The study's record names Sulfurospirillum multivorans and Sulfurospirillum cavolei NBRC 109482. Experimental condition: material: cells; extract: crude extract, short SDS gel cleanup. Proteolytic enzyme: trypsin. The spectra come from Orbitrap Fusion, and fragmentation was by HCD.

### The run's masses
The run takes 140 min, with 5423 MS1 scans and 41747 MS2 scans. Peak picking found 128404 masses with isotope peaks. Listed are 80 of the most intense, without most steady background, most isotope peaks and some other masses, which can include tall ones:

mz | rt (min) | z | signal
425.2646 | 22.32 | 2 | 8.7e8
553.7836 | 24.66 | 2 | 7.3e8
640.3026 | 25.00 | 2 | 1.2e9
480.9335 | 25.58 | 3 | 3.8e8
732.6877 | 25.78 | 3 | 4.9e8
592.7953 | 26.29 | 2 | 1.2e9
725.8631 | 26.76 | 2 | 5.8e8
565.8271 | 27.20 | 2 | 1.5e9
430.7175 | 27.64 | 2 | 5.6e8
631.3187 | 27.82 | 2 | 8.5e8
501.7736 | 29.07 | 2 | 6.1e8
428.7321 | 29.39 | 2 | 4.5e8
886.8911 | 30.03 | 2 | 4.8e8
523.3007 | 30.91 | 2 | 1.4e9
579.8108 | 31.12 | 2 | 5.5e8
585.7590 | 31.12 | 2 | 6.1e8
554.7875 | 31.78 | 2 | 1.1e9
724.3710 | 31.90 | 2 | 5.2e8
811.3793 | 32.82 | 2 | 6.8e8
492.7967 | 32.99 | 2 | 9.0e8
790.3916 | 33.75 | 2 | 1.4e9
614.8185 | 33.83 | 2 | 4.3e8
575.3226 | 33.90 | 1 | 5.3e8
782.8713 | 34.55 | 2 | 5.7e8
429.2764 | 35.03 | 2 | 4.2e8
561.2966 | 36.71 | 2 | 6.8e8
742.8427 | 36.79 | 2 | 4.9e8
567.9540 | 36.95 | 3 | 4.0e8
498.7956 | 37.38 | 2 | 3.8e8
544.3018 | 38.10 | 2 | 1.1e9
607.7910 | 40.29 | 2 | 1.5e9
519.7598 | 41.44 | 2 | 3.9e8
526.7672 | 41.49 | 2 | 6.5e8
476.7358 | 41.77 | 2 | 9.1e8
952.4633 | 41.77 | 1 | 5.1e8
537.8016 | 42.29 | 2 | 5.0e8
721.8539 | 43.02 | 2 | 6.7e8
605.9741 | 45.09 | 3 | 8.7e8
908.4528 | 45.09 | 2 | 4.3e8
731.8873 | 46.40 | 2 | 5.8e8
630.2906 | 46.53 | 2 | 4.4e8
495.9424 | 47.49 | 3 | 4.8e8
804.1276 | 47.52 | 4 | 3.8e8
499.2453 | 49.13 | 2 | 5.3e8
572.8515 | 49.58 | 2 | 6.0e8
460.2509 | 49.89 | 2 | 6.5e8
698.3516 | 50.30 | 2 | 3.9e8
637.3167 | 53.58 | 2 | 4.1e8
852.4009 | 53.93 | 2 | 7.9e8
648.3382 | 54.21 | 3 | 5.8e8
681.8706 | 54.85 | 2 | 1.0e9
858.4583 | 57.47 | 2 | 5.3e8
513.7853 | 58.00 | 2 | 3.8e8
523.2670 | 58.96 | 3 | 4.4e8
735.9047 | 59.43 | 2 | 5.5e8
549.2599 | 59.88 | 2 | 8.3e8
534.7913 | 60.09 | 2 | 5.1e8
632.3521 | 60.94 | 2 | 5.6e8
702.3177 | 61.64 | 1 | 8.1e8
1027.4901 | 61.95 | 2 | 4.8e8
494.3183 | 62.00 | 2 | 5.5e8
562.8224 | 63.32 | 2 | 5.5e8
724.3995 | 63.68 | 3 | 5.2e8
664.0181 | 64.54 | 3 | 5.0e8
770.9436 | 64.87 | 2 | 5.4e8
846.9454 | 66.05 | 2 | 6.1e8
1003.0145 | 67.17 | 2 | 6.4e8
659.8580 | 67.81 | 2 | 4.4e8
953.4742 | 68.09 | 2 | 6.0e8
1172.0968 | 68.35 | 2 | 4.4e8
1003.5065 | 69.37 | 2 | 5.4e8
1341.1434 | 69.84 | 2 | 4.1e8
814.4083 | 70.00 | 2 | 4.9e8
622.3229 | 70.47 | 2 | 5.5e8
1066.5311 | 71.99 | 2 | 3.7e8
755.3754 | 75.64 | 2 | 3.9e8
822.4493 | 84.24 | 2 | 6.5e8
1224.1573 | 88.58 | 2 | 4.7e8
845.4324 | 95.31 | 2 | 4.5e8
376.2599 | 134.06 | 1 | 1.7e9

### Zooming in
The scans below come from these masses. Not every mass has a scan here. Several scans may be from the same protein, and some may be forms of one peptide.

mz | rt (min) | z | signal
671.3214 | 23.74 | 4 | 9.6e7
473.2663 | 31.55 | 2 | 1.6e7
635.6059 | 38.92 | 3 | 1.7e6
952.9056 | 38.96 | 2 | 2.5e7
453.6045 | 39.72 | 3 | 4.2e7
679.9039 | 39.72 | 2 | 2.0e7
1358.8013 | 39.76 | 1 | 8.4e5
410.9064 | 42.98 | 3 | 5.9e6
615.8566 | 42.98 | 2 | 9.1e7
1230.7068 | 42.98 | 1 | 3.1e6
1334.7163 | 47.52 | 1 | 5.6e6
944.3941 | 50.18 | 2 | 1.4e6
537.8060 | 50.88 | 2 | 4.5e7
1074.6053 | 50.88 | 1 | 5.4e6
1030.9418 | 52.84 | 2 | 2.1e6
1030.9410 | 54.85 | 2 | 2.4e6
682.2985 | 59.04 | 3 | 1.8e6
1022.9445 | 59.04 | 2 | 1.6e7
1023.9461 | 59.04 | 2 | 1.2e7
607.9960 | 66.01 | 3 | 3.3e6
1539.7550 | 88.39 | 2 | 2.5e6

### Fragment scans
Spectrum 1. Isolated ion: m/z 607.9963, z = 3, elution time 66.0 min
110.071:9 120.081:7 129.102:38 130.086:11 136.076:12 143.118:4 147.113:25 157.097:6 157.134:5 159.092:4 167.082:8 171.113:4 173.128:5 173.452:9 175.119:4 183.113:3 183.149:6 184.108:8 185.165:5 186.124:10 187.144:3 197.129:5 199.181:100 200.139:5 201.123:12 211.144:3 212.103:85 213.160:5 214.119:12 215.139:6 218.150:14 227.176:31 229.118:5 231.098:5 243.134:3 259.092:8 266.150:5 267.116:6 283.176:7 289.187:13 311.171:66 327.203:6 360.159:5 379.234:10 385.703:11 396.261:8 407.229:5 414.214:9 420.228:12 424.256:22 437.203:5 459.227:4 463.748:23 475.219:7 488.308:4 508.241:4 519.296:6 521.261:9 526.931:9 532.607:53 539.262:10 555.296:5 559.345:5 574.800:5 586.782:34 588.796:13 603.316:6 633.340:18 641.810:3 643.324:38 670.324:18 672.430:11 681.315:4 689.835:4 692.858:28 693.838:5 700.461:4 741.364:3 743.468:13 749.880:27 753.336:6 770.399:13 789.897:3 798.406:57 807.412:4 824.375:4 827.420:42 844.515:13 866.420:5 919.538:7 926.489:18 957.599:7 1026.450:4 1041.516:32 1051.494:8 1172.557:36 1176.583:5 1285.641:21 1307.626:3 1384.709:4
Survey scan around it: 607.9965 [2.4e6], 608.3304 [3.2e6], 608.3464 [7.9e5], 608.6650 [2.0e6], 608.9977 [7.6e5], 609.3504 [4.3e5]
First choice: ILPNVLMDVGHNVMAAK
Confidence: very high, 99%
From: Dihydrofolate synthase/folylpolyglutamate synthase (folC, A0AA86APP5)
Annotated peaks:
y1	147.113
y2	218.150
y3	289.187
y4	420.228
y5	519.296
y6	633.340
y7	770.399
y7²⁺	385.703
y8	827.420
y8²⁺	414.214
y9	926.489
y9²⁺	463.748
y10	1041.516
y10²⁺	521.261
y11	1172.557
y11²⁺	586.782
y12	1285.641
y12²⁺	643.324
y13	1384.709
y13²⁺	692.858
y14²⁺	749.880
y15²⁺	798.406
y15³⁺	532.607
b2	227.176
y1-H2O	129.102
y1-NH3	130.086
y2-H2O	200.139
y2-NH3	201.123
y14-NH3²⁺	741.364
y15-NH3²⁺	789.897
a2	199.181
int(VG)	157.097
int(LP-CO)	183.149
int(PN-CO)	184.108
int(VL-CO)	185.165
int(NV-CO)	186.124
int(LP)	211.144
int(PN)	212.103
int(VL)	213.160
int(NV)	214.119
int(PNV)	311.171
int(NVL)	327.203
int(LMD)	360.159
int(LPNV)	424.256
int(VLMD)	459.227
int(PNVLM)	555.296
int(PNVLMD)	670.324
Imm-H	110.071

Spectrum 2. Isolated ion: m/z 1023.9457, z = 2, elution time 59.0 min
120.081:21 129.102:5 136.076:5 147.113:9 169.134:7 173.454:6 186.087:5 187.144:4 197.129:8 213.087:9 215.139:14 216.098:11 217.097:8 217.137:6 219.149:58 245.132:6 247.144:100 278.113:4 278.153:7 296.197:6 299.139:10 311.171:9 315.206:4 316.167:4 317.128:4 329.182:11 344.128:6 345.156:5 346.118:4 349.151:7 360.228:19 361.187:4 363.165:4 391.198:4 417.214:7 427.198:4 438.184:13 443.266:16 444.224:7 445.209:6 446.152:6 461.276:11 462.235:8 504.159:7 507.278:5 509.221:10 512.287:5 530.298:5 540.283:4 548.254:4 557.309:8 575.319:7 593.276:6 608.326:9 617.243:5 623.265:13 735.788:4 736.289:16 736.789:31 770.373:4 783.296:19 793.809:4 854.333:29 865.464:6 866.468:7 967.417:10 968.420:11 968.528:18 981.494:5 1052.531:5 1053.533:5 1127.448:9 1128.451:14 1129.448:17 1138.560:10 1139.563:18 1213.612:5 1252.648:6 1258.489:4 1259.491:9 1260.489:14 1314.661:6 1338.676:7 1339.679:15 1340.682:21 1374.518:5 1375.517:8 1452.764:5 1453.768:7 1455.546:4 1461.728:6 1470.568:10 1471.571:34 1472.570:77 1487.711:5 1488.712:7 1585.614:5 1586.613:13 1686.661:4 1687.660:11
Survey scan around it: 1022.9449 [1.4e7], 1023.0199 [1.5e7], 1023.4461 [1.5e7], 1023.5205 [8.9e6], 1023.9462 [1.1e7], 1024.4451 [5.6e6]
First choice: FVITNPDMC(+57.02)IAC(+57.02)NAC(+57.02)MK isolated at M+2
Confidence: very high, 99%
From: Hydrogenase-4 component A, iron-sulfur cluster containing subunit (hyfA, A0AA86ANB0)
Annotated peaks:
y1	147.113
y2	278.153
y3	438.184
y4	509.221
y5	623.265
y6	783.296
y7	854.333
y8	967.417
y9	1127.448
y10	1258.489
y12	1470.568
y12²⁺	735.788
b2	247.144
b3	360.228
b4	461.276
b5	575.319
y1-H2O	129.102
b4-H2O	443.266
b5-H2O	557.309
b7-NH3	770.373
a2	219.149
int(ITN-H2O)	311.171
int(ITN)	329.182
int(PDM)	344.128
int(AC(+57.02)N)	346.118
int(PDMC(+57.02))	504.159
int(PDMC(+57.02)I)	617.243
Imm-F	120.081
y12²⁺ isotope	736.289
y12²⁺ 2nd isotope	736.789
y8 isotope	968.420
y9 isotope	1128.451
y9 2nd isotope	1129.448
y10 isotope	1259.491
y10 2nd isotope	1260.489
y12 isotope	1471.571
y12 2nd isotope	1472.570

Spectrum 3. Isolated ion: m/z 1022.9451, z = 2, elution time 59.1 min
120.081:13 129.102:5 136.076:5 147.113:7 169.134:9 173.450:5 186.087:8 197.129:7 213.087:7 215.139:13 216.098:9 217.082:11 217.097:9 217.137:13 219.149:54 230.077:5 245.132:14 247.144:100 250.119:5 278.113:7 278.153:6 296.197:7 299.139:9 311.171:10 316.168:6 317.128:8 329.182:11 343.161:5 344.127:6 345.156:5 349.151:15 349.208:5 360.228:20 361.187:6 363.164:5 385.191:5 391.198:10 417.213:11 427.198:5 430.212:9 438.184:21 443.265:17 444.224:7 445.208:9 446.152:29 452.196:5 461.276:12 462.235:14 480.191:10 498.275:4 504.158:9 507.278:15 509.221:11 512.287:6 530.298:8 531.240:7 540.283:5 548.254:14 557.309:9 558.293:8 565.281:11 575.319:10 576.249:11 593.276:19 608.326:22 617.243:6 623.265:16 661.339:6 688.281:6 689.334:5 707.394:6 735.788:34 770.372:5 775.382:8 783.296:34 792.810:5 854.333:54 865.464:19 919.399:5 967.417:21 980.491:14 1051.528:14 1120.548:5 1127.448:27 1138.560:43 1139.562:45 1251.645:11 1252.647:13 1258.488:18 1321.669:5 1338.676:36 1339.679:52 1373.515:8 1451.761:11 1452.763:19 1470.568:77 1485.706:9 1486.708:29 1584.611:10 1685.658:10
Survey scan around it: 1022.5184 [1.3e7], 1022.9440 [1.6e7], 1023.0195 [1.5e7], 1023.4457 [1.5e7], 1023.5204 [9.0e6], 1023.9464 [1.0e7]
First choice: FVITNPDMC(+57.02)IAC(+57.02)NAC(+57.02)MK
Confidence: very high, 99%
From: Hydrogenase-4 component A, iron-sulfur cluster containing subunit (hyfA, A0AA86ANB0)
Annotated peaks:
y1	147.113
y2	278.153
y3	438.184
y4	509.221
y5	623.265
y6	783.296
y7	854.333
y8	967.417
y9	1127.448
y10	1258.488
y11	1373.515
y12	1470.568
y12²⁺	735.788
y13	1584.611
y13²⁺	792.810
y14	1685.658
b2	247.144
b3	360.228
b4	461.276
b5	575.319
y1-H2O	129.102
b4-H2O	443.265
b5-H2O	557.309
b5-NH3	558.293
b7-NH3	770.372
a2	219.149
int(NA)	186.087
int(IT-H2O)	197.129
int(PD)	213.087
int(IT)	215.139
int(TN)	216.098
int(ITN-H2O)	311.171
int(ITN)	329.182
int(PDM)	344.127
int(PDMC(+57.02))	504.158
int(PDMC(+57.02)I)	617.243
int(PDMC(+57.02)IA)	688.281
Imm-F	120.081
Likely interfering peptide: LMANYISISADGTVTGTTTK, 2+, precursor 1022.52. Ions: b2 245.132, b3 316.168, y3 349.208, b4 430.212, y5 507.278, b5 593.276, y6 608.326, y7 707.394, y9 865.464, y10 980.491, y11 1051.528, y12 1138.560, y13 1251.645, y14 1338.676, y15 1451.761

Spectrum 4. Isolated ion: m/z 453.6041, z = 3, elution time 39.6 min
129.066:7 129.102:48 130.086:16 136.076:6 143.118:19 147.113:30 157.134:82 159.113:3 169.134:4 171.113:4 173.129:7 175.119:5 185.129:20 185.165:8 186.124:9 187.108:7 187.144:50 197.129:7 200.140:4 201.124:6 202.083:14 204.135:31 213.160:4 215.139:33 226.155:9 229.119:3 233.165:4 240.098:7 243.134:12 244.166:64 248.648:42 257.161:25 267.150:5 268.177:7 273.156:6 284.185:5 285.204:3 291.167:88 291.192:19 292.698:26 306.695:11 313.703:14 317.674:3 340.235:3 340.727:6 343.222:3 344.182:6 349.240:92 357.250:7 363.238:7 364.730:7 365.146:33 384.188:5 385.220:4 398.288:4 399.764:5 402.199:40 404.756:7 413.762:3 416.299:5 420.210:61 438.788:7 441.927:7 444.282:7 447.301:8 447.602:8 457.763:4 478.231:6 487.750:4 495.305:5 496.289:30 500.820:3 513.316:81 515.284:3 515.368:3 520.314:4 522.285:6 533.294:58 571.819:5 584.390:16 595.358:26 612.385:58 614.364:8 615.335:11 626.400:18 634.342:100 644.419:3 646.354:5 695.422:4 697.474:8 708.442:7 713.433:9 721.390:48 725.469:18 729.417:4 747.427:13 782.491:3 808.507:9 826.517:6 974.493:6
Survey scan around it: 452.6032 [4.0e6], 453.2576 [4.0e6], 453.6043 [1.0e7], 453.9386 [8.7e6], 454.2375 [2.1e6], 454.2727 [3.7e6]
First choice: KRLDVLTLESGK
Confidence: very high, 99%
From: Hydrogenase-4 component A, iron-sulfur cluster containing subunit (hyfA, A0AA86ANB0)
Annotated peaks:
y1	147.113
y2	204.135
y3	291.167
y4	420.210
y5	533.294
y5²⁺	267.150
y6	634.342
y6²⁺	317.674
y7	747.427
b2	285.204
b3	398.288
b4	513.316
b4²⁺	257.161
b5	612.385
b5²⁺	306.695
b6	725.469
b6²⁺	363.238
b7	826.517
b7²⁺	413.762
y1-H2O	129.102
y1-NH3	130.086
y2-H2O	186.124
y2-NH3	187.108
y3-H2O	273.156
y4-H2O	402.199
y5-H2O	515.284
y7-H2O	729.417
b2-NH3	268.177
b4-H2O	495.305
b4-NH3	496.289
b4-NH3²⁺	248.648
b5-NH3	595.358
b6-NH3	708.442
b7-H2O	808.507
b7-H2O²⁺	404.756
a5	584.390
a6	697.474
precursor-H2O³⁺	447.602
int(VL-CO)	185.165
int(LT-CO)	187.144
int(LT-H2O)	197.129
int(LD-CO)	201.124
int(VL)	213.160
int(LT)	215.139
int(LD)	229.119
int(LE)	243.134
int(TLE)	344.182
int(RLD)	385.220

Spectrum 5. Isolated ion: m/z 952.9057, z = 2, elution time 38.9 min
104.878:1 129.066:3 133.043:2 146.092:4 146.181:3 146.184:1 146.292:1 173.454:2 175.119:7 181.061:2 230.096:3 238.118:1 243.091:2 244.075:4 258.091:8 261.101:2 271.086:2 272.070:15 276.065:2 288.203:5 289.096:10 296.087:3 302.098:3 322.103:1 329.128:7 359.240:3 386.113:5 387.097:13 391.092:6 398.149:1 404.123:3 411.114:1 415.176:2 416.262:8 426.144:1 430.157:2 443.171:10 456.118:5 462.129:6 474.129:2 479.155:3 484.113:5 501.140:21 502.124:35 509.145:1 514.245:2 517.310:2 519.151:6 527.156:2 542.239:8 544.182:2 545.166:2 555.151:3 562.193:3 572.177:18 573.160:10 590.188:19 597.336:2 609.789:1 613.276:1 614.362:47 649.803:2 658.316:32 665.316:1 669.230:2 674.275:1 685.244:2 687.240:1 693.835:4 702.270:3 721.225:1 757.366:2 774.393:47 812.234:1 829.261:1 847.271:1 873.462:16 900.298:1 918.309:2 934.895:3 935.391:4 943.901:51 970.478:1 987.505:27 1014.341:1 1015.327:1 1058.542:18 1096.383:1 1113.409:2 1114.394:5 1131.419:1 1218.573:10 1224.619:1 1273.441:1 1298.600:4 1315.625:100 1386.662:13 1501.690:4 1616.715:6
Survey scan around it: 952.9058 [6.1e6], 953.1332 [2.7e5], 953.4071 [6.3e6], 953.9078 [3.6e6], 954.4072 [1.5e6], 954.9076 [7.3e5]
First choice: QC(+57.02)DDAPC(+57.02)ANVC(+57.02)PTGALR
Confidence: very high, 99%
From: Hydrogenase-4 component A, iron-sulfur cluster containing subunit (hyfA, A0AA86ANB0)
Annotated peaks:
y1	175.119
y2	288.203
y3	359.240
y4	416.262
y5	517.310
y6	614.362
y7	774.393
y8	873.462
y9	987.505
y10	1058.542
y11	1218.573
y11²⁺	609.789
y12	1315.625
y12²⁺	658.316
y13	1386.662
y13²⁺	693.835
y14	1501.690
y15	1616.715
b2	289.096
b3	404.123
b4	519.151
b5	590.188
b6	687.240
b7	847.271
b8	918.309
b10	1131.419
y6-NH3	597.336
y7-NH3	757.366
y9-NH3	970.478
y12-NH3	1298.600
y12-NH3²⁺	649.803
b2-H2O	271.086
b2-NH3	272.070
b3-H2O	386.113
b3-NH3	387.097
b4-H2O	501.140
b4-NH3	502.124
b5-H2O	572.177
b5-NH3	573.160
b6-H2O	669.230
b7-H2O	829.261
b8-H2O	900.298
b9-H2O	1014.341
b9-NH3	1015.327
b10-H2O	1113.409
b10-NH3	1114.394
b11-H2O	1273.441
a2	261.101
a5	562.193
precursor-H2O²⁺	943.901
int(GA)	129.066
int(PC(+57.02)-CO)	230.096
int(PC(+57.02))	258.091
int(C(+57.02)D)	276.065
int(DDA)	302.098
int(APC(+57.02))	329.128
int(C(+57.02)DD)	391.092
int(PC(+57.02)AN)	443.171
int(C(+57.02)DDA)	462.129
int(PC(+57.02)ANV)	542.239
int(PC(+57.02)ANVC(+57.02))	702.270
Imm-C(cam)	133.043

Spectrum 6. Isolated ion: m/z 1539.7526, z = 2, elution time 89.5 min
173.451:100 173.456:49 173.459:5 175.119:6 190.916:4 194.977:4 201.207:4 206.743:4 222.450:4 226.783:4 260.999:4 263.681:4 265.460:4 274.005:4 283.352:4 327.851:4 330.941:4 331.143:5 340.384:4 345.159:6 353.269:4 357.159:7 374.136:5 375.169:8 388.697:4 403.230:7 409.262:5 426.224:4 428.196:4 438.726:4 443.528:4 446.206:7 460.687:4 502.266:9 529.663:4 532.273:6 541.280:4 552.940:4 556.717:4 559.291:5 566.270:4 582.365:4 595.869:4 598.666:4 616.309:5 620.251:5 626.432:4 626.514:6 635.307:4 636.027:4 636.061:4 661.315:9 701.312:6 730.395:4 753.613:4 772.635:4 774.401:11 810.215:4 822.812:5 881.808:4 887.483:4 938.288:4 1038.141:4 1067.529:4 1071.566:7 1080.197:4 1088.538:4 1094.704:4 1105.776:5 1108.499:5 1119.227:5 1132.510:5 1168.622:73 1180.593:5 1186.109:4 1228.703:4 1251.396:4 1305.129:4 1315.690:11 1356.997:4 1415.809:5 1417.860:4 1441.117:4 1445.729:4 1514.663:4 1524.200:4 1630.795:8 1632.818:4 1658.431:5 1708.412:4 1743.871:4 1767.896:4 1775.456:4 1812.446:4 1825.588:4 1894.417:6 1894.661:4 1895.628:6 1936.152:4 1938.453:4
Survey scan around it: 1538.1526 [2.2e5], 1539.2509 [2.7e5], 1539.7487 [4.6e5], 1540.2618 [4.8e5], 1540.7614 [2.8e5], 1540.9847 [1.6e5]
First choice: LC(+57.02)TIAC(+57.02)PYGAINIDAEFPPSIIEEVER isolated at M+1
Confidence: moderate, 80%
Competing matches: LC(+57.02)TIAC(+57.02)PYGAIN(+0.98)IDAEFPPSIIEEVER [very low, 15%]; LC(+57.02)TAIC(+57.02)PYGAINIDAEFPPSIIEEVER isolated at M+1 [very low, 5%]
From: Hydrogenase-4 component A, iron-sulfur cluster containing subunit (hyfA, A0AA86ANB0)
Annotated peaks, assuming the first:
y1	175.119
y3	403.230
y4	532.273
y5	661.315
y6	774.401
y7	887.483
y9	1071.566
y10	1168.622
y11	1315.690
y14	1630.795
y15	1743.871
b3	375.169
b5	559.291
b3-H2O	357.159
b5-H2O	541.280
b6-H2O	701.312
int(IAC(+57.02))	345.159
int(C(+57.02)TIA)	446.206
int(PYGAI)	502.266
int(PYGAIN)	616.309

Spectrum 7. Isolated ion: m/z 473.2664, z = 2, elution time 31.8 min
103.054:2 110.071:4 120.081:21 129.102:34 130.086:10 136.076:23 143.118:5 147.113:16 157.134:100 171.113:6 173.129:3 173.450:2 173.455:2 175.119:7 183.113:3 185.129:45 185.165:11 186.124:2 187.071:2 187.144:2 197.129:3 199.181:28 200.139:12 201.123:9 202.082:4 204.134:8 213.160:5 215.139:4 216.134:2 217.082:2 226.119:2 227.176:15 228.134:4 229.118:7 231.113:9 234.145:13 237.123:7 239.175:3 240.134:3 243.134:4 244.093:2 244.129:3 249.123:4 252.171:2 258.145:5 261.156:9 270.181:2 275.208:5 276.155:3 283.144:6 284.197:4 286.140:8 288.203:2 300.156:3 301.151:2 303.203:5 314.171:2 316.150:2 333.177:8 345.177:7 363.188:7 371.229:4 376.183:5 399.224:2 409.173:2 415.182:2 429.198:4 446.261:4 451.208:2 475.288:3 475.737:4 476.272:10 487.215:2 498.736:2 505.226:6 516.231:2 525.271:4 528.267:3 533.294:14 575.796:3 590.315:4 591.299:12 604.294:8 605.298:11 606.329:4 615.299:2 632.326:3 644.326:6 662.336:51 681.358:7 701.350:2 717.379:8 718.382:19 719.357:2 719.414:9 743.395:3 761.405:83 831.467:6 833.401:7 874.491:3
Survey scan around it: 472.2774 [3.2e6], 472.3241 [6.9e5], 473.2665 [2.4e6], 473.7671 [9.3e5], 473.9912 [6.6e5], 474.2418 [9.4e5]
First choice: AIVADIESK
Confidence: high, 90%
Annotated peaks:
y1	147.113
y2	234.145
y3	363.188
y4	476.272
y5	591.299
y6	662.336
y7	761.405
y8	874.491
b2	185.129
b3	284.197
y1-H2O	129.102
y1-NH3	130.086
y2-H2O	216.134
y3-H2O	345.177
y6-H2O	644.326
y7-H2O	743.395
a2	157.134
int(VA-CO)	143.118
int(VA)	171.113
int(IV-CO)	185.165
int(AD)	187.071
int(DI-CO)	201.123
int(IV)	213.160
int(IE-CO)	215.139
int(ES)	217.082
int(DI)	229.118
int(IE)	243.134
int(VAD)	286.140
int(ADI)	300.156
int(IVAD)	399.224
int(ADIE)	429.198

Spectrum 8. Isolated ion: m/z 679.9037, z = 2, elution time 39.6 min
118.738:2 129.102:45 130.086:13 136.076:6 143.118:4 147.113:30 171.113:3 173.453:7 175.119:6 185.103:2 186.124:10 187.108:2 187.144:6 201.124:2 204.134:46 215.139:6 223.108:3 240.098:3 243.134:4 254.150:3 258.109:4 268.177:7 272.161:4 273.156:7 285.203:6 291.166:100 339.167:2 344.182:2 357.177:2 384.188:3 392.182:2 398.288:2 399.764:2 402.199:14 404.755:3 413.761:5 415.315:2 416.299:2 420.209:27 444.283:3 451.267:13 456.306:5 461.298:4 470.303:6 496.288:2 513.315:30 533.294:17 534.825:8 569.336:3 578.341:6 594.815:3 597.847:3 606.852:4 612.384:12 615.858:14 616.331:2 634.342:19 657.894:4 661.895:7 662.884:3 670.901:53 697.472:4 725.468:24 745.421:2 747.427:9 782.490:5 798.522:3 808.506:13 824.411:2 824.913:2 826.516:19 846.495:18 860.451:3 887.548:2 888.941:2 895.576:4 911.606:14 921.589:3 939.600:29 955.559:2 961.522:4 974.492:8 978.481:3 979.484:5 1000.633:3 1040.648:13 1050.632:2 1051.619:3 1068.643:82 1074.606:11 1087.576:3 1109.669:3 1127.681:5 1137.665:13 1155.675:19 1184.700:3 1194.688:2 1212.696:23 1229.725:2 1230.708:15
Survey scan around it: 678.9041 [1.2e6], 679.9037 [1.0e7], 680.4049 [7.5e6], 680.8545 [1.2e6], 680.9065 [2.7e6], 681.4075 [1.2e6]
Same neutral mass as scan 4, in a different charge state and at about the same time. Shared peaks include scan 4's b7²⁺, y1, y2, y3, y4, y5, y6 and y7.
First choice: KRLDVLTLESGK
Confidence: very high, 99%
From: Hydrogenase-4 component A, iron-sulfur cluster containing subunit (hyfA, A0AA86ANB0)
Annotated peaks:
y1	147.113
y2	204.134
y3	291.166
y4	420.209
y5	533.294
y6	634.342
y7	747.427
y8	846.495
y9	961.522
y10	1074.606
y11	1230.708
y11²⁺	615.858
b2	285.203
b3	398.288
b4	513.315
b5	612.384
b6	725.468
b7	826.516
b7²⁺	413.761
b8	939.600
b8²⁺	470.303
b9	1068.643
b9²⁺	534.825
b10	1155.675
b10²⁺	578.341
b11	1212.696
b11²⁺	606.852
y1-H2O	129.102
y1-NH3	130.086
y2-H2O	186.124
y2-NH3	187.108
y3-H2O	273.156
y4-H2O	402.199
y6-H2O	616.331
b2-NH3	268.177
b4-NH3	496.288
b7-H2O	808.506
b7-H2O²⁺	404.755
b8-H2O	921.589
b8-H2O²⁺	461.298
b9-H2O	1050.632
b9-NH3	1051.619
b10-H2O	1137.665
b10-H2O²⁺	569.336
b11-H2O	1194.688
b11-H2O²⁺	597.847
a6	697.472
a7	798.522
a8	911.606
a9	1040.648
a10	1127.681
a11	1184.700
precursor-H2O²⁺	670.901
int(LT-CO)	187.144
int(LT)	215.139
int(LE)	243.134
int(TLE)	344.182

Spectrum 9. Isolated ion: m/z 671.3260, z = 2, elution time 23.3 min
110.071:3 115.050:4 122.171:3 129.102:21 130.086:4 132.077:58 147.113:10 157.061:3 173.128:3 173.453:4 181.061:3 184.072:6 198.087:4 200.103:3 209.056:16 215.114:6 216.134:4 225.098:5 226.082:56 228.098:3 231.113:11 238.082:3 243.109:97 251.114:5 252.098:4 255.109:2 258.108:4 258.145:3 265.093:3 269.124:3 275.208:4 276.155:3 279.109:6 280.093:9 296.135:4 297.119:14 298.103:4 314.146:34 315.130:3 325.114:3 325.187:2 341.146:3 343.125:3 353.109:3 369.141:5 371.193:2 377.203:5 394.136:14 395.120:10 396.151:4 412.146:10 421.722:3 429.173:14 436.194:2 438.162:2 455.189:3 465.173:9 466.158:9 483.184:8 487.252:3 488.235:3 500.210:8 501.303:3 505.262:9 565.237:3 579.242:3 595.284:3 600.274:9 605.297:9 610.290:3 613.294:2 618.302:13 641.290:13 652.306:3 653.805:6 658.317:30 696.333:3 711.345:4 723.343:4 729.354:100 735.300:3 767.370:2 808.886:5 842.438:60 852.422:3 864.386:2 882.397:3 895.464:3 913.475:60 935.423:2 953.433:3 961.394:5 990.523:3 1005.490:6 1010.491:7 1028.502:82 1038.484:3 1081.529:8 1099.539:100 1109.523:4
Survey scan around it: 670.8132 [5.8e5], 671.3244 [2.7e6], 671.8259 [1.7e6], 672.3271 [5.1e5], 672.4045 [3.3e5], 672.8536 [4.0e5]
First choice: not identified

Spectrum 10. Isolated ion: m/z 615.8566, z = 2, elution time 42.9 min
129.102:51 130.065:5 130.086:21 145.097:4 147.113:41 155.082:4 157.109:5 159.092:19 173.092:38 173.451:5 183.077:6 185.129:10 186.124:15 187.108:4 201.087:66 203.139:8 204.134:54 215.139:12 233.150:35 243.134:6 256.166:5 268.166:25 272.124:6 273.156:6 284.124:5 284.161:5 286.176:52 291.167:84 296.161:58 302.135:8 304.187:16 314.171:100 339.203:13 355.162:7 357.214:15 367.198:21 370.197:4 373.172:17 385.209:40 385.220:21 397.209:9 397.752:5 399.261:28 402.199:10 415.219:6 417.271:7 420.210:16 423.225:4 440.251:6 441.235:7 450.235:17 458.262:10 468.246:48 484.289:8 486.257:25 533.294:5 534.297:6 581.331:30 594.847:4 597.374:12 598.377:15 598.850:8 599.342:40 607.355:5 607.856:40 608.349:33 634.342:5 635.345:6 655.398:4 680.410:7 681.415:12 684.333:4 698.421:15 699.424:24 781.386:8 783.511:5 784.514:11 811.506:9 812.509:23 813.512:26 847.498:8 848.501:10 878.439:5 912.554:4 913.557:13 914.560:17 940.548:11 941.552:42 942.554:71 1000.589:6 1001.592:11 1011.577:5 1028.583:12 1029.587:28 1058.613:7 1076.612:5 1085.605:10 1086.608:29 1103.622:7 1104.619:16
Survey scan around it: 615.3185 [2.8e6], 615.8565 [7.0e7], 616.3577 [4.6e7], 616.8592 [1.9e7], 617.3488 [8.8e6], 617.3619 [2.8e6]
Compared with scan 4, the neutral mass is about 128.09 Da lighter. Recurring here: scan 4's y1, y2, y3, y4, y5 and y6. Shifted by that mass: that scan's b4 to 385.220 (b3 here), b5 to 484.289 (b4 here), b6 to 597.374 (b5 here), b7 to 698.421 (b6 here).
First choice: RLDVLTLESGK
Confidence: very high, 99%
From: Hydrogenase-4 component A, iron-sulfur cluster containing subunit (hyfA, A0AA86ANB0)
Annotated peaks:
y1	147.113
y2	204.134
y3	291.167
y4	420.210
y5	533.294
y6	634.342
b3	385.220
b4	484.289
b5	597.374
b6	698.421
b7	811.506
b8	940.548
y1-H2O	129.102
y1-NH3	130.086
y2-H2O	186.124
y2-NH3	187.108
y3-H2O	273.156
y4-H2O	402.199
b6-H2O	680.410
a7	783.511
a8	912.554

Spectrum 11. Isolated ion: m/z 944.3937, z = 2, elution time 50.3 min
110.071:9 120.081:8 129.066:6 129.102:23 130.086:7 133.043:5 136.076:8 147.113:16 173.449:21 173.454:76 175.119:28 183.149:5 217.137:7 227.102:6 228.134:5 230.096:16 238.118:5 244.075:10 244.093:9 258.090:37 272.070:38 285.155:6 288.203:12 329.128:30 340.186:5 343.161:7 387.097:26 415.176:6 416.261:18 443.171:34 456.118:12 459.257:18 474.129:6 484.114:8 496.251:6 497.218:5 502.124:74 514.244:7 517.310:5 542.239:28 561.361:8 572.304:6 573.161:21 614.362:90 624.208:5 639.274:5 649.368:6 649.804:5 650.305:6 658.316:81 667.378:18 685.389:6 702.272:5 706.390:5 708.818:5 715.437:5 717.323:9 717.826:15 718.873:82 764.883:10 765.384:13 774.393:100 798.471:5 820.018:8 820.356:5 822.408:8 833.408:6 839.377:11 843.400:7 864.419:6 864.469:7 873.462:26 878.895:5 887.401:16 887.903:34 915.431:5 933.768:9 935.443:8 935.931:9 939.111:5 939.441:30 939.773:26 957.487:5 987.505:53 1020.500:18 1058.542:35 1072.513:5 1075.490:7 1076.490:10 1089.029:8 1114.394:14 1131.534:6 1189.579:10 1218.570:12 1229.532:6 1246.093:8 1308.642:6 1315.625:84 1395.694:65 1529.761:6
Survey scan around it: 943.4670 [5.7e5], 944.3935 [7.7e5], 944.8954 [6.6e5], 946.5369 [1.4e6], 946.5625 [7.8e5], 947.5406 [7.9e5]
Against scan 5, this peptide measures about 17.02 Da lighter. Shared peaks include that scan's y6, y7, y8, y9, y10, y11, y12 and y12²⁺. Shifted by that mass: that scan's b2 to 272.070, b3 to 387.097, b4 to 502.124, b5 to 573.161, b10 to 1114.394.
First choice: (-17.03)-QC(+57.02)DDAPC(+57.02)ANVC(+57.02)PTGALR
Confidence: very high, 99%
From: Hydrogenase-4 component A, iron-sulfur cluster containing subunit (hyfA, A0AA86ANB0)
Annotated peaks:
y1	175.119
y2	288.203
y4	416.261
y5	517.310
y6	614.362
y7	774.393
y8	873.462
y9	987.505
y10	1058.542
y11	1218.570
y12	1315.625
y12²⁺	658.316
b2	272.070
b3	387.097
b4	502.124
b5	573.161
b10	1114.394
y12-NH3²⁺	649.804
b4-H2O	484.114
a2	244.075
a4	474.129
int(GA)	129.066
int(PC(+57.02)-CO)	230.096
int(PC(+57.02))	258.090
int(ANV)	285.155
int(APC(+57.02))	329.128
int(PC(+57.02)AN)	443.171
int(PC(+57.02)ANV)	542.239
int(PC(+57.02)ANVC(+57.02))	702.272
Imm-C(cam)	133.043
y12-NH3²⁺ isotope	650.305

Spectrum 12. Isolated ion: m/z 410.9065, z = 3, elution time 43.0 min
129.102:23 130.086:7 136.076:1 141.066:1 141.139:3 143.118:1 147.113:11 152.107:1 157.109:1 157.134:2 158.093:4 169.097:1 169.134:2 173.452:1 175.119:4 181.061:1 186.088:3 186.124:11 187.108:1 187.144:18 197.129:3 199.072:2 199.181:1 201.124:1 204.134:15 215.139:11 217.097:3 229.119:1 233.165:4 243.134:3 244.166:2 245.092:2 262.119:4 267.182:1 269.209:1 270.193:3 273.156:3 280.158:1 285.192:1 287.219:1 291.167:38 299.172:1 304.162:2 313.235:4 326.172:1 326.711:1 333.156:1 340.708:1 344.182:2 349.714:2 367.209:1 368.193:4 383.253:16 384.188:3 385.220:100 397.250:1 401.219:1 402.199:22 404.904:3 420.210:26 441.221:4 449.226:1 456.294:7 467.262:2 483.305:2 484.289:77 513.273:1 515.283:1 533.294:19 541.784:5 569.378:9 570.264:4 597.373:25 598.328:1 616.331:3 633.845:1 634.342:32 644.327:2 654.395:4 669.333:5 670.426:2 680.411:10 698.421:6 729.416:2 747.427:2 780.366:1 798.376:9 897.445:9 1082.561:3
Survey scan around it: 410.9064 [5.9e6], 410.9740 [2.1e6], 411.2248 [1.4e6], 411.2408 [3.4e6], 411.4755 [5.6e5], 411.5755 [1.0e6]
The same neutral mass as scan 10, in a different charge state and at about the same time. Recurring here: that scan's b5, b6, y1, y2, y3, y4, y5 and y6.
First choice: RLDVLTLESGK
Confidence: very high, 99%
From: Hydrogenase-4 component A, iron-sulfur cluster containing subunit (hyfA, A0AA86ANB0)
Annotated peaks:
y1	147.113
y2	204.134
y3	291.167
y4	420.210
y5	533.294
y6	634.342
y7	747.427
b2	270.193
b3	385.220
b4	484.289
b5	597.373
b6	698.421
b6²⁺	349.714
y1-H2O	129.102
y1-NH3	130.086
y2-H2O	186.124
y2-NH3	187.108
y3-H2O	273.156
y4-H2O	402.199
y5-H2O	515.283
y6-H2O	616.331
y7-H2O	729.416
b3-H2O	367.209
b3-NH3	368.193
b4-NH3	467.262
b6-H2O	680.411
b6-H2O²⁺	340.708
b7-H2O²⁺	397.250
a4	456.294
a5	569.378
a6	670.426
precursor-H2O³⁺	404.904
int(LT-CO)	187.144
int(LT-H2O)	197.129
int(LD-CO)	201.124
int(LT)	215.139
int(LD)	229.119
int(LE)	243.134
int(TLE-H2O)	326.172
int(TLE)	344.182
Likely interfering peptide: LFNAIGKVEVEHER, 4+, precursor 410.97. Ions: y1 175.119, y2 304.162, y3 441.221, y4 570.264, y5 669.333, y6 798.376, y7 897.445, y9 1082.561

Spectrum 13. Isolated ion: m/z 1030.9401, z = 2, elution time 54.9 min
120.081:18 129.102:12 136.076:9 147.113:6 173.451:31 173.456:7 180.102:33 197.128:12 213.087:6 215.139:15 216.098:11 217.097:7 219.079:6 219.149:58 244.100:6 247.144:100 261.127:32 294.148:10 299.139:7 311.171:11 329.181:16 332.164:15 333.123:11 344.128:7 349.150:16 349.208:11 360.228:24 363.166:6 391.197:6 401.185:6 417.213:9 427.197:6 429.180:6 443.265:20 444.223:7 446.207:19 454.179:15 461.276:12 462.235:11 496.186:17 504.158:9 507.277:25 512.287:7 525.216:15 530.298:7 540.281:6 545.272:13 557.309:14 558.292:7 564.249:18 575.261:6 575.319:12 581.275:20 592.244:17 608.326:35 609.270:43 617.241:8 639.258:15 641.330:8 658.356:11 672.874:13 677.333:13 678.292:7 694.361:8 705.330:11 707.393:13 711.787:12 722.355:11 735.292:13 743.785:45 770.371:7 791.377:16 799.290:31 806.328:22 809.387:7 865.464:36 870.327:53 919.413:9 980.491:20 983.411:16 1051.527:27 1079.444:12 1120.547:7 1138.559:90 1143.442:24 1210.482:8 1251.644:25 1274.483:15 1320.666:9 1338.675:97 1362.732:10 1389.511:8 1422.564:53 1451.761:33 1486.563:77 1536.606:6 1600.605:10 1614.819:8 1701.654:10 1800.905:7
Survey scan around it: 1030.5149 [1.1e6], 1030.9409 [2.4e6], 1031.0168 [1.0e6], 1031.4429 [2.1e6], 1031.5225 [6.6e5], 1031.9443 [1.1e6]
Relative to scan 3, this peptide measures about 15.99 Da heavier. Recurring here: scan 3's b2, b3, b4, b5 and y1. Shifted by that mass: scan 3's y2 to 294.148, y3 to 454.179, y4 to 525.216, y5 to 639.258, y6 to 799.290.
First choice: FVITNPDMC(+57.02)IAC(+57.02)NAC(+57.02)M(+15.99)K
Confidence: very high, 99%
From: Hydrogenase-4 component A, iron-sulfur cluster containing subunit (hyfA, A0AA86ANB0)
Annotated peaks:
y1	147.113
y2	294.148
y3	454.179
y4	525.216
y5	639.258
y6	799.290
y7	870.327
y8	983.411
y9	1143.442
y10	1274.483
y11	1389.511
y12	1486.563
y12²⁺	743.785
y13	1600.605
y14	1701.654
b2	247.144
b3	360.228
b4	461.276
b5	575.319
y1-H2O	129.102
y5-CH4SO	575.261
y6-CH4SO	735.292
y7-CH4SO	806.328
y8-CH4SO	919.413
y9-CH4SO	1079.444
y10-CH4SO	1210.482
y12-CH4SO	1422.564
y12-CH4SO²⁺	711.787
y13-CH4SO	1536.606
b4-H2O	443.265
b5-H2O	557.309
b5-NH3	558.292
b7-NH3	770.371
a2	219.149
int(ITN-H2O)	311.171
int(ITN)	329.181
int(PDM)	344.128
int(PDMC(+57.02))	504.158
int(PDMC(+57.02)I)	617.241
Imm-F	120.081
Likely interfering peptide: LM(+15.99)ANYISISADGTVTGTTTK, 2+, precursor 1030.52. Ions: b2 261.127, b3 332.164, y3 349.208, b4 446.207, y5 507.277, y6 608.326, b5 609.270, y7 707.393, b6 722.355, b7 809.387, y9 865.464, y10 980.491, y11 1051.527, y12 1138.559, y13 1251.644, y14 1338.675, y15 1451.761, y16 1614.819

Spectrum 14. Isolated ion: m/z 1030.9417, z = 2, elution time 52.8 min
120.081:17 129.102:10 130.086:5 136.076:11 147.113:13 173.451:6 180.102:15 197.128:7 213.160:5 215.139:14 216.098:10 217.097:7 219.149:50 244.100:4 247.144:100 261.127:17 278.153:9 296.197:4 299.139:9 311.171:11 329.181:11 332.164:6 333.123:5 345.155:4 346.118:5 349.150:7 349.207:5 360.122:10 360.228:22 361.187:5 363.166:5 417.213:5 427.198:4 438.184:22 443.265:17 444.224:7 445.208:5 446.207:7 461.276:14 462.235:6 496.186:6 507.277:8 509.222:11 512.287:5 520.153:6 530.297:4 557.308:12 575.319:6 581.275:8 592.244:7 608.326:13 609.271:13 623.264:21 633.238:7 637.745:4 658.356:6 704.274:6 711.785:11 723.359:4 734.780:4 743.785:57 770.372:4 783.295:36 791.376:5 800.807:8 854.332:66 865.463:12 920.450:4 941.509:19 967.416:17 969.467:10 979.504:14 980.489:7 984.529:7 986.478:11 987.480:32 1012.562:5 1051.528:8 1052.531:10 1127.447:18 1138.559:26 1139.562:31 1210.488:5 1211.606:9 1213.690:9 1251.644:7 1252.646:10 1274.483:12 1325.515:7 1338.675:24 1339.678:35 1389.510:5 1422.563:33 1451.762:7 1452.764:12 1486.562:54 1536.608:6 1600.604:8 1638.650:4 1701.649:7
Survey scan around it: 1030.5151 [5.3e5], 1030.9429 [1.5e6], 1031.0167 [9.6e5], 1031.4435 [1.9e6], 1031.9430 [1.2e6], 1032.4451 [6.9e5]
The same precursor as scan 13, but 2 min earlier. A modification may sit on another residue here, which would move the fragments between the two sites. The peaks in common include scan 13's b5, y1, y10, y11, y12, y12²⁺, y13 and y14.
First choice: FVITNPDM(+15.99)C(+57.02)IAC(+57.02)NAC(+57.02)MK
Confidence: very high, 99%
From: Hydrogenase-4 component A, iron-sulfur cluster containing subunit (hyfA, A0AA86ANB0)
Annotated peaks:
y1	147.113
y2	278.153
y3	438.184
y4	509.222
y5	623.264
y6	783.295
y7	854.332
y8	967.416
y9	1127.447
y10	1274.483
y10²⁺	637.745
y11	1389.510
y12	1486.562
y12²⁺	743.785
y13	1600.604
y13²⁺	800.807
y14	1701.649
b2	247.144
b3	360.228
b4	461.276
b5	575.319
y1-H2O	129.102
y1-NH3	130.086
y2-NH3	261.127
y10-CH4SO	1210.488
y11-CH4SO	1325.515
y12-CH4SO	1422.563
y12-CH4SO²⁺	711.785
y12-H2O²⁺	734.780
y13-CH4SO	1536.608
b4-H2O	443.265
b5-H2O	557.308
b7-NH3	770.372
a2	219.149
int(IT-H2O)	197.128
int(VI)	213.160
int(IT)	215.139
int(TN)	216.098
int(ITN-H2O)	311.171
int(ITN)	329.181
int(AC(+57.02)N)	346.118
int(PDM(+15.99))	360.122
int(PDM(+15.99)C(+57.02))	520.153
int(PDM(+15.99)C(+57.02)I)	633.238
int(PDM(+15.99)C(+57.02)IA)	704.274
Imm-F	120.081
Likely interfering peptide: LM(+15.99)ANYISISADGTVTGTTTK, 2+, precursor 1030.52. Ions: b3 332.164, y3 349.207, b4 446.207, y5 507.277, y6 608.326, b5 609.271, y9 865.463, y10 980.489, y11 1051.528, y12 1138.559, y13 1251.644, y14 1338.675, y15 1451.762

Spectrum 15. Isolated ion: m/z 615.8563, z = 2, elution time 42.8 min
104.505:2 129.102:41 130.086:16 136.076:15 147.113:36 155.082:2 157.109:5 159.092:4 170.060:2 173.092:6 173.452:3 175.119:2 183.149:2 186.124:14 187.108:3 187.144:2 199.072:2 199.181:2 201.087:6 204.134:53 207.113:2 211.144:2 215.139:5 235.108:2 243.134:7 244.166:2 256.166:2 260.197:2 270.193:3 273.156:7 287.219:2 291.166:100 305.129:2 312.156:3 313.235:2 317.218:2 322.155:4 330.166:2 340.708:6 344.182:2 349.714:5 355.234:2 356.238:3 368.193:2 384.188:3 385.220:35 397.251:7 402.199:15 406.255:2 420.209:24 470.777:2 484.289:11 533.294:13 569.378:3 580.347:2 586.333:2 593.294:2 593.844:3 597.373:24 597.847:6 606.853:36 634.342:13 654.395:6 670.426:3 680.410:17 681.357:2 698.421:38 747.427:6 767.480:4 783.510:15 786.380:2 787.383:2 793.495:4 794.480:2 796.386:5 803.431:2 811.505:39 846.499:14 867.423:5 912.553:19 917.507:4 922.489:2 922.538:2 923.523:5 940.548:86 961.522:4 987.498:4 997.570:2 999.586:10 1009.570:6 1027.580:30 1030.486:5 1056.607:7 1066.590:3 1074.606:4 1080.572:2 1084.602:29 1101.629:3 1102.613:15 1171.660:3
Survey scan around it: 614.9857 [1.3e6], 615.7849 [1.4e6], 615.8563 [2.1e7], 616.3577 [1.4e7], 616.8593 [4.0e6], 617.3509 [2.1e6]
Same neutral mass as scan 12, at another charge and at about the same time. Recurring here: that scan's b6²⁺, y1, y2, y3, y4, y5, y6 and y7.
First choice: RLDVLTLESGK
Confidence: very high, 99%
From: Hydrogenase-4 component A, iron-sulfur cluster containing subunit (hyfA, A0AA86ANB0)
Annotated peaks:
y1	147.113
y2	204.134
y3	291.166
y4	420.209
y5	533.294
y6	634.342
y7	747.427
y8	846.499
y9	961.522
y10	1074.606
b2	270.193
b3	385.220
b4	484.289
b5	597.373
b6	698.421
b6²⁺	349.714
b7	811.505
b7²⁺	406.255
b8	940.548
b8²⁺	470.777
b9	1027.580
b10	1084.602
y1-H2O	129.102
y1-NH3	130.086
y2-H2O	186.124
y2-NH3	187.108
y3-H2O	273.156
y4-H2O	402.199
b3-NH3	368.193
b5-NH3	580.347
b6-H2O	680.410
b6-H2O²⁺	340.708
b7-H2O	793.495
b7-NH3	794.480
b7-H2O²⁺	397.251
b8-H2O	922.538
b8-NH3	923.523
b9-H2O	1009.570
b10-H2O	1066.590
a5	569.378
a6	670.426
a7	783.510
a8	912.553
a9	999.586
a10	1056.607
precursor-H2O²⁺	606.853
int(LT-CO)	187.144
int(LT)	215.139
int(LE)	243.134
int(LES-H2O)	312.156
int(LES)	330.166
int(TLE)	344.182

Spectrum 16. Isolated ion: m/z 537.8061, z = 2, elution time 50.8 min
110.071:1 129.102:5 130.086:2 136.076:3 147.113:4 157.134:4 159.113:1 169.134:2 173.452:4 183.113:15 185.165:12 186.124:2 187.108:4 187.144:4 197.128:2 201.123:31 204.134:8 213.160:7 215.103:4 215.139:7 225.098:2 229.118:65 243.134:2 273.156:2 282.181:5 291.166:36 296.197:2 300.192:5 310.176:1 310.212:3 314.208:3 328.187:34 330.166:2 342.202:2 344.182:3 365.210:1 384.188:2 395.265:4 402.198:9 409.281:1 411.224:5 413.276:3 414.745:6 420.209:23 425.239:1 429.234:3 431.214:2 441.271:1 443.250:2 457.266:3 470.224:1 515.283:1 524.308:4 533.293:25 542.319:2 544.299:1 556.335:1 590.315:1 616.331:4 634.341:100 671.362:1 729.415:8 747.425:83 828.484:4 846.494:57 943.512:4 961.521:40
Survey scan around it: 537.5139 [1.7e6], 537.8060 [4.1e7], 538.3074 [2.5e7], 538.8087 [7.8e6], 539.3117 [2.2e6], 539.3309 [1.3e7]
Against scan 12, the neutral mass is about 156.10 Da lighter. Shared peaks include scan 12's y1, y2, y3, y4, y5, y6 and y7. Moved by the same mass: scan 12's b3 to 229.118 (b2 here), b4 to 328.187 (b3 here), b5 to 441.271 (b4 here), b6 to 542.319 (b5 here).
First choice: LDVLTLESGK
Confidence: very high, 99%
From: Hydrogenase-4 component A, iron-sulfur cluster containing subunit (hyfA, A0AA86ANB0)
Annotated peaks:
y1	147.113
y2	204.134
y3	291.166
y4	420.209
y5	533.293
y6	634.341
y7	747.425
y8	846.494
y9	961.521
b2	229.118
b3	328.187
b4	441.271
b5	542.319
y1-H2O	129.102
y1-NH3	130.086
y2-H2O	186.124
y2-NH3	187.108
y3-H2O	273.156
y4-H2O	402.198
y5-H2O	515.283
y6-H2O	616.331
y7-H2O	729.415
y7-H2O²⁺	365.210
y8-H2O	828.484
y8-H2O²⁺	414.745
y9-H2O	943.512
b3-H2O	310.176
b5-H2O	524.308
a2	201.123
a3	300.192
a4	413.276
int(VL-CO)	185.165
int(LT-CO)	187.144
int(LT-H2O)	197.128
int(VL)	213.160
int(DV)	215.103
int(LT)	215.139
int(LE)	243.134
int(VLT-H2O)	296.197
int(VLT)	314.208
int(LES)	330.166
int(TLE)	344.182
int(DVLT)	429.234
int(TLES)	431.214
int(LTLE)	457.266

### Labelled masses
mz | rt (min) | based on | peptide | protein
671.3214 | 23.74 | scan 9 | unlabelled | -
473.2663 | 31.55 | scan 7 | AIVADIESK | -
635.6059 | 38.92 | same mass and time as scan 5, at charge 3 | QC(+57.02)DDAPC(+57.02)ANVC(+57.02)PTGALR | hyfA
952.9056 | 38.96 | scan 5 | QC(+57.02)DDAPC(+57.02)ANVC(+57.02)PTGALR | hyfA
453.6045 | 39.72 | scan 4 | KRLDVLTLESGK | hyfA
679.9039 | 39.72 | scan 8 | KRLDVLTLESGK | hyfA
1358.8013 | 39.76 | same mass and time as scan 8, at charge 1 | KRLDVLTLESGK | hyfA
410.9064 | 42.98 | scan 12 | RLDVLTLESGK | hyfA
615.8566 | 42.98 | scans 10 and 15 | RLDVLTLESGK | hyfA
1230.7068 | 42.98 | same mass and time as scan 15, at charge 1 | RLDVLTLESGK | hyfA
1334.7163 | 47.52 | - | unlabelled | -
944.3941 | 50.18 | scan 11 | (-17.03)-QC(+57.02)DDAPC(+57.02)ANVC(+57.02)PTGALR | hyfA
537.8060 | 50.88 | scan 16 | LDVLTLESGK | hyfA
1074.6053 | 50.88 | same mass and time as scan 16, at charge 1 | LDVLTLESGK | hyfA
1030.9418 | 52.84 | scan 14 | FVITNPDM(+15.99)C(+57.02)IAC(+57.02)NAC(+57.02)MK | hyfA
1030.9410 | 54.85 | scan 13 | FVITNPDMC(+57.02)IAC(+57.02)NAC(+57.02)M(+15.99)K | hyfA
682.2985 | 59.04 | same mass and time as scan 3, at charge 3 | FVITNPDMC(+57.02)IAC(+57.02)NAC(+57.02)MK | hyfA
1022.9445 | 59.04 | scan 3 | FVITNPDMC(+57.02)IAC(+57.02)NAC(+57.02)MK | hyfA
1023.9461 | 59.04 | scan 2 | FVITNPDMC(+57.02)IAC(+57.02)NAC(+57.02)MK isolated at M+2 | hyfA
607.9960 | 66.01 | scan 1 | ILPNVLMDVGHNVMAAK | folC
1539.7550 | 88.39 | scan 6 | LC(+57.02)TIAC(+57.02)PYGAINIDAEFPPSIIEEVER isolated at M+1 (uncertain) | hyfA

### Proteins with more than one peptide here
- Scans 2, 3, 4, 5, 6, 8, 10, 11, 12, 13, 14, 15 and 16: 6 peptides of Hydrogenase-4 component A, iron-sulfur cluster containing subunit (hyfA, A0AA86ANB0). These scans cover residues 7-23, 38-49, 56-72 and 90-116 of its 218 residues.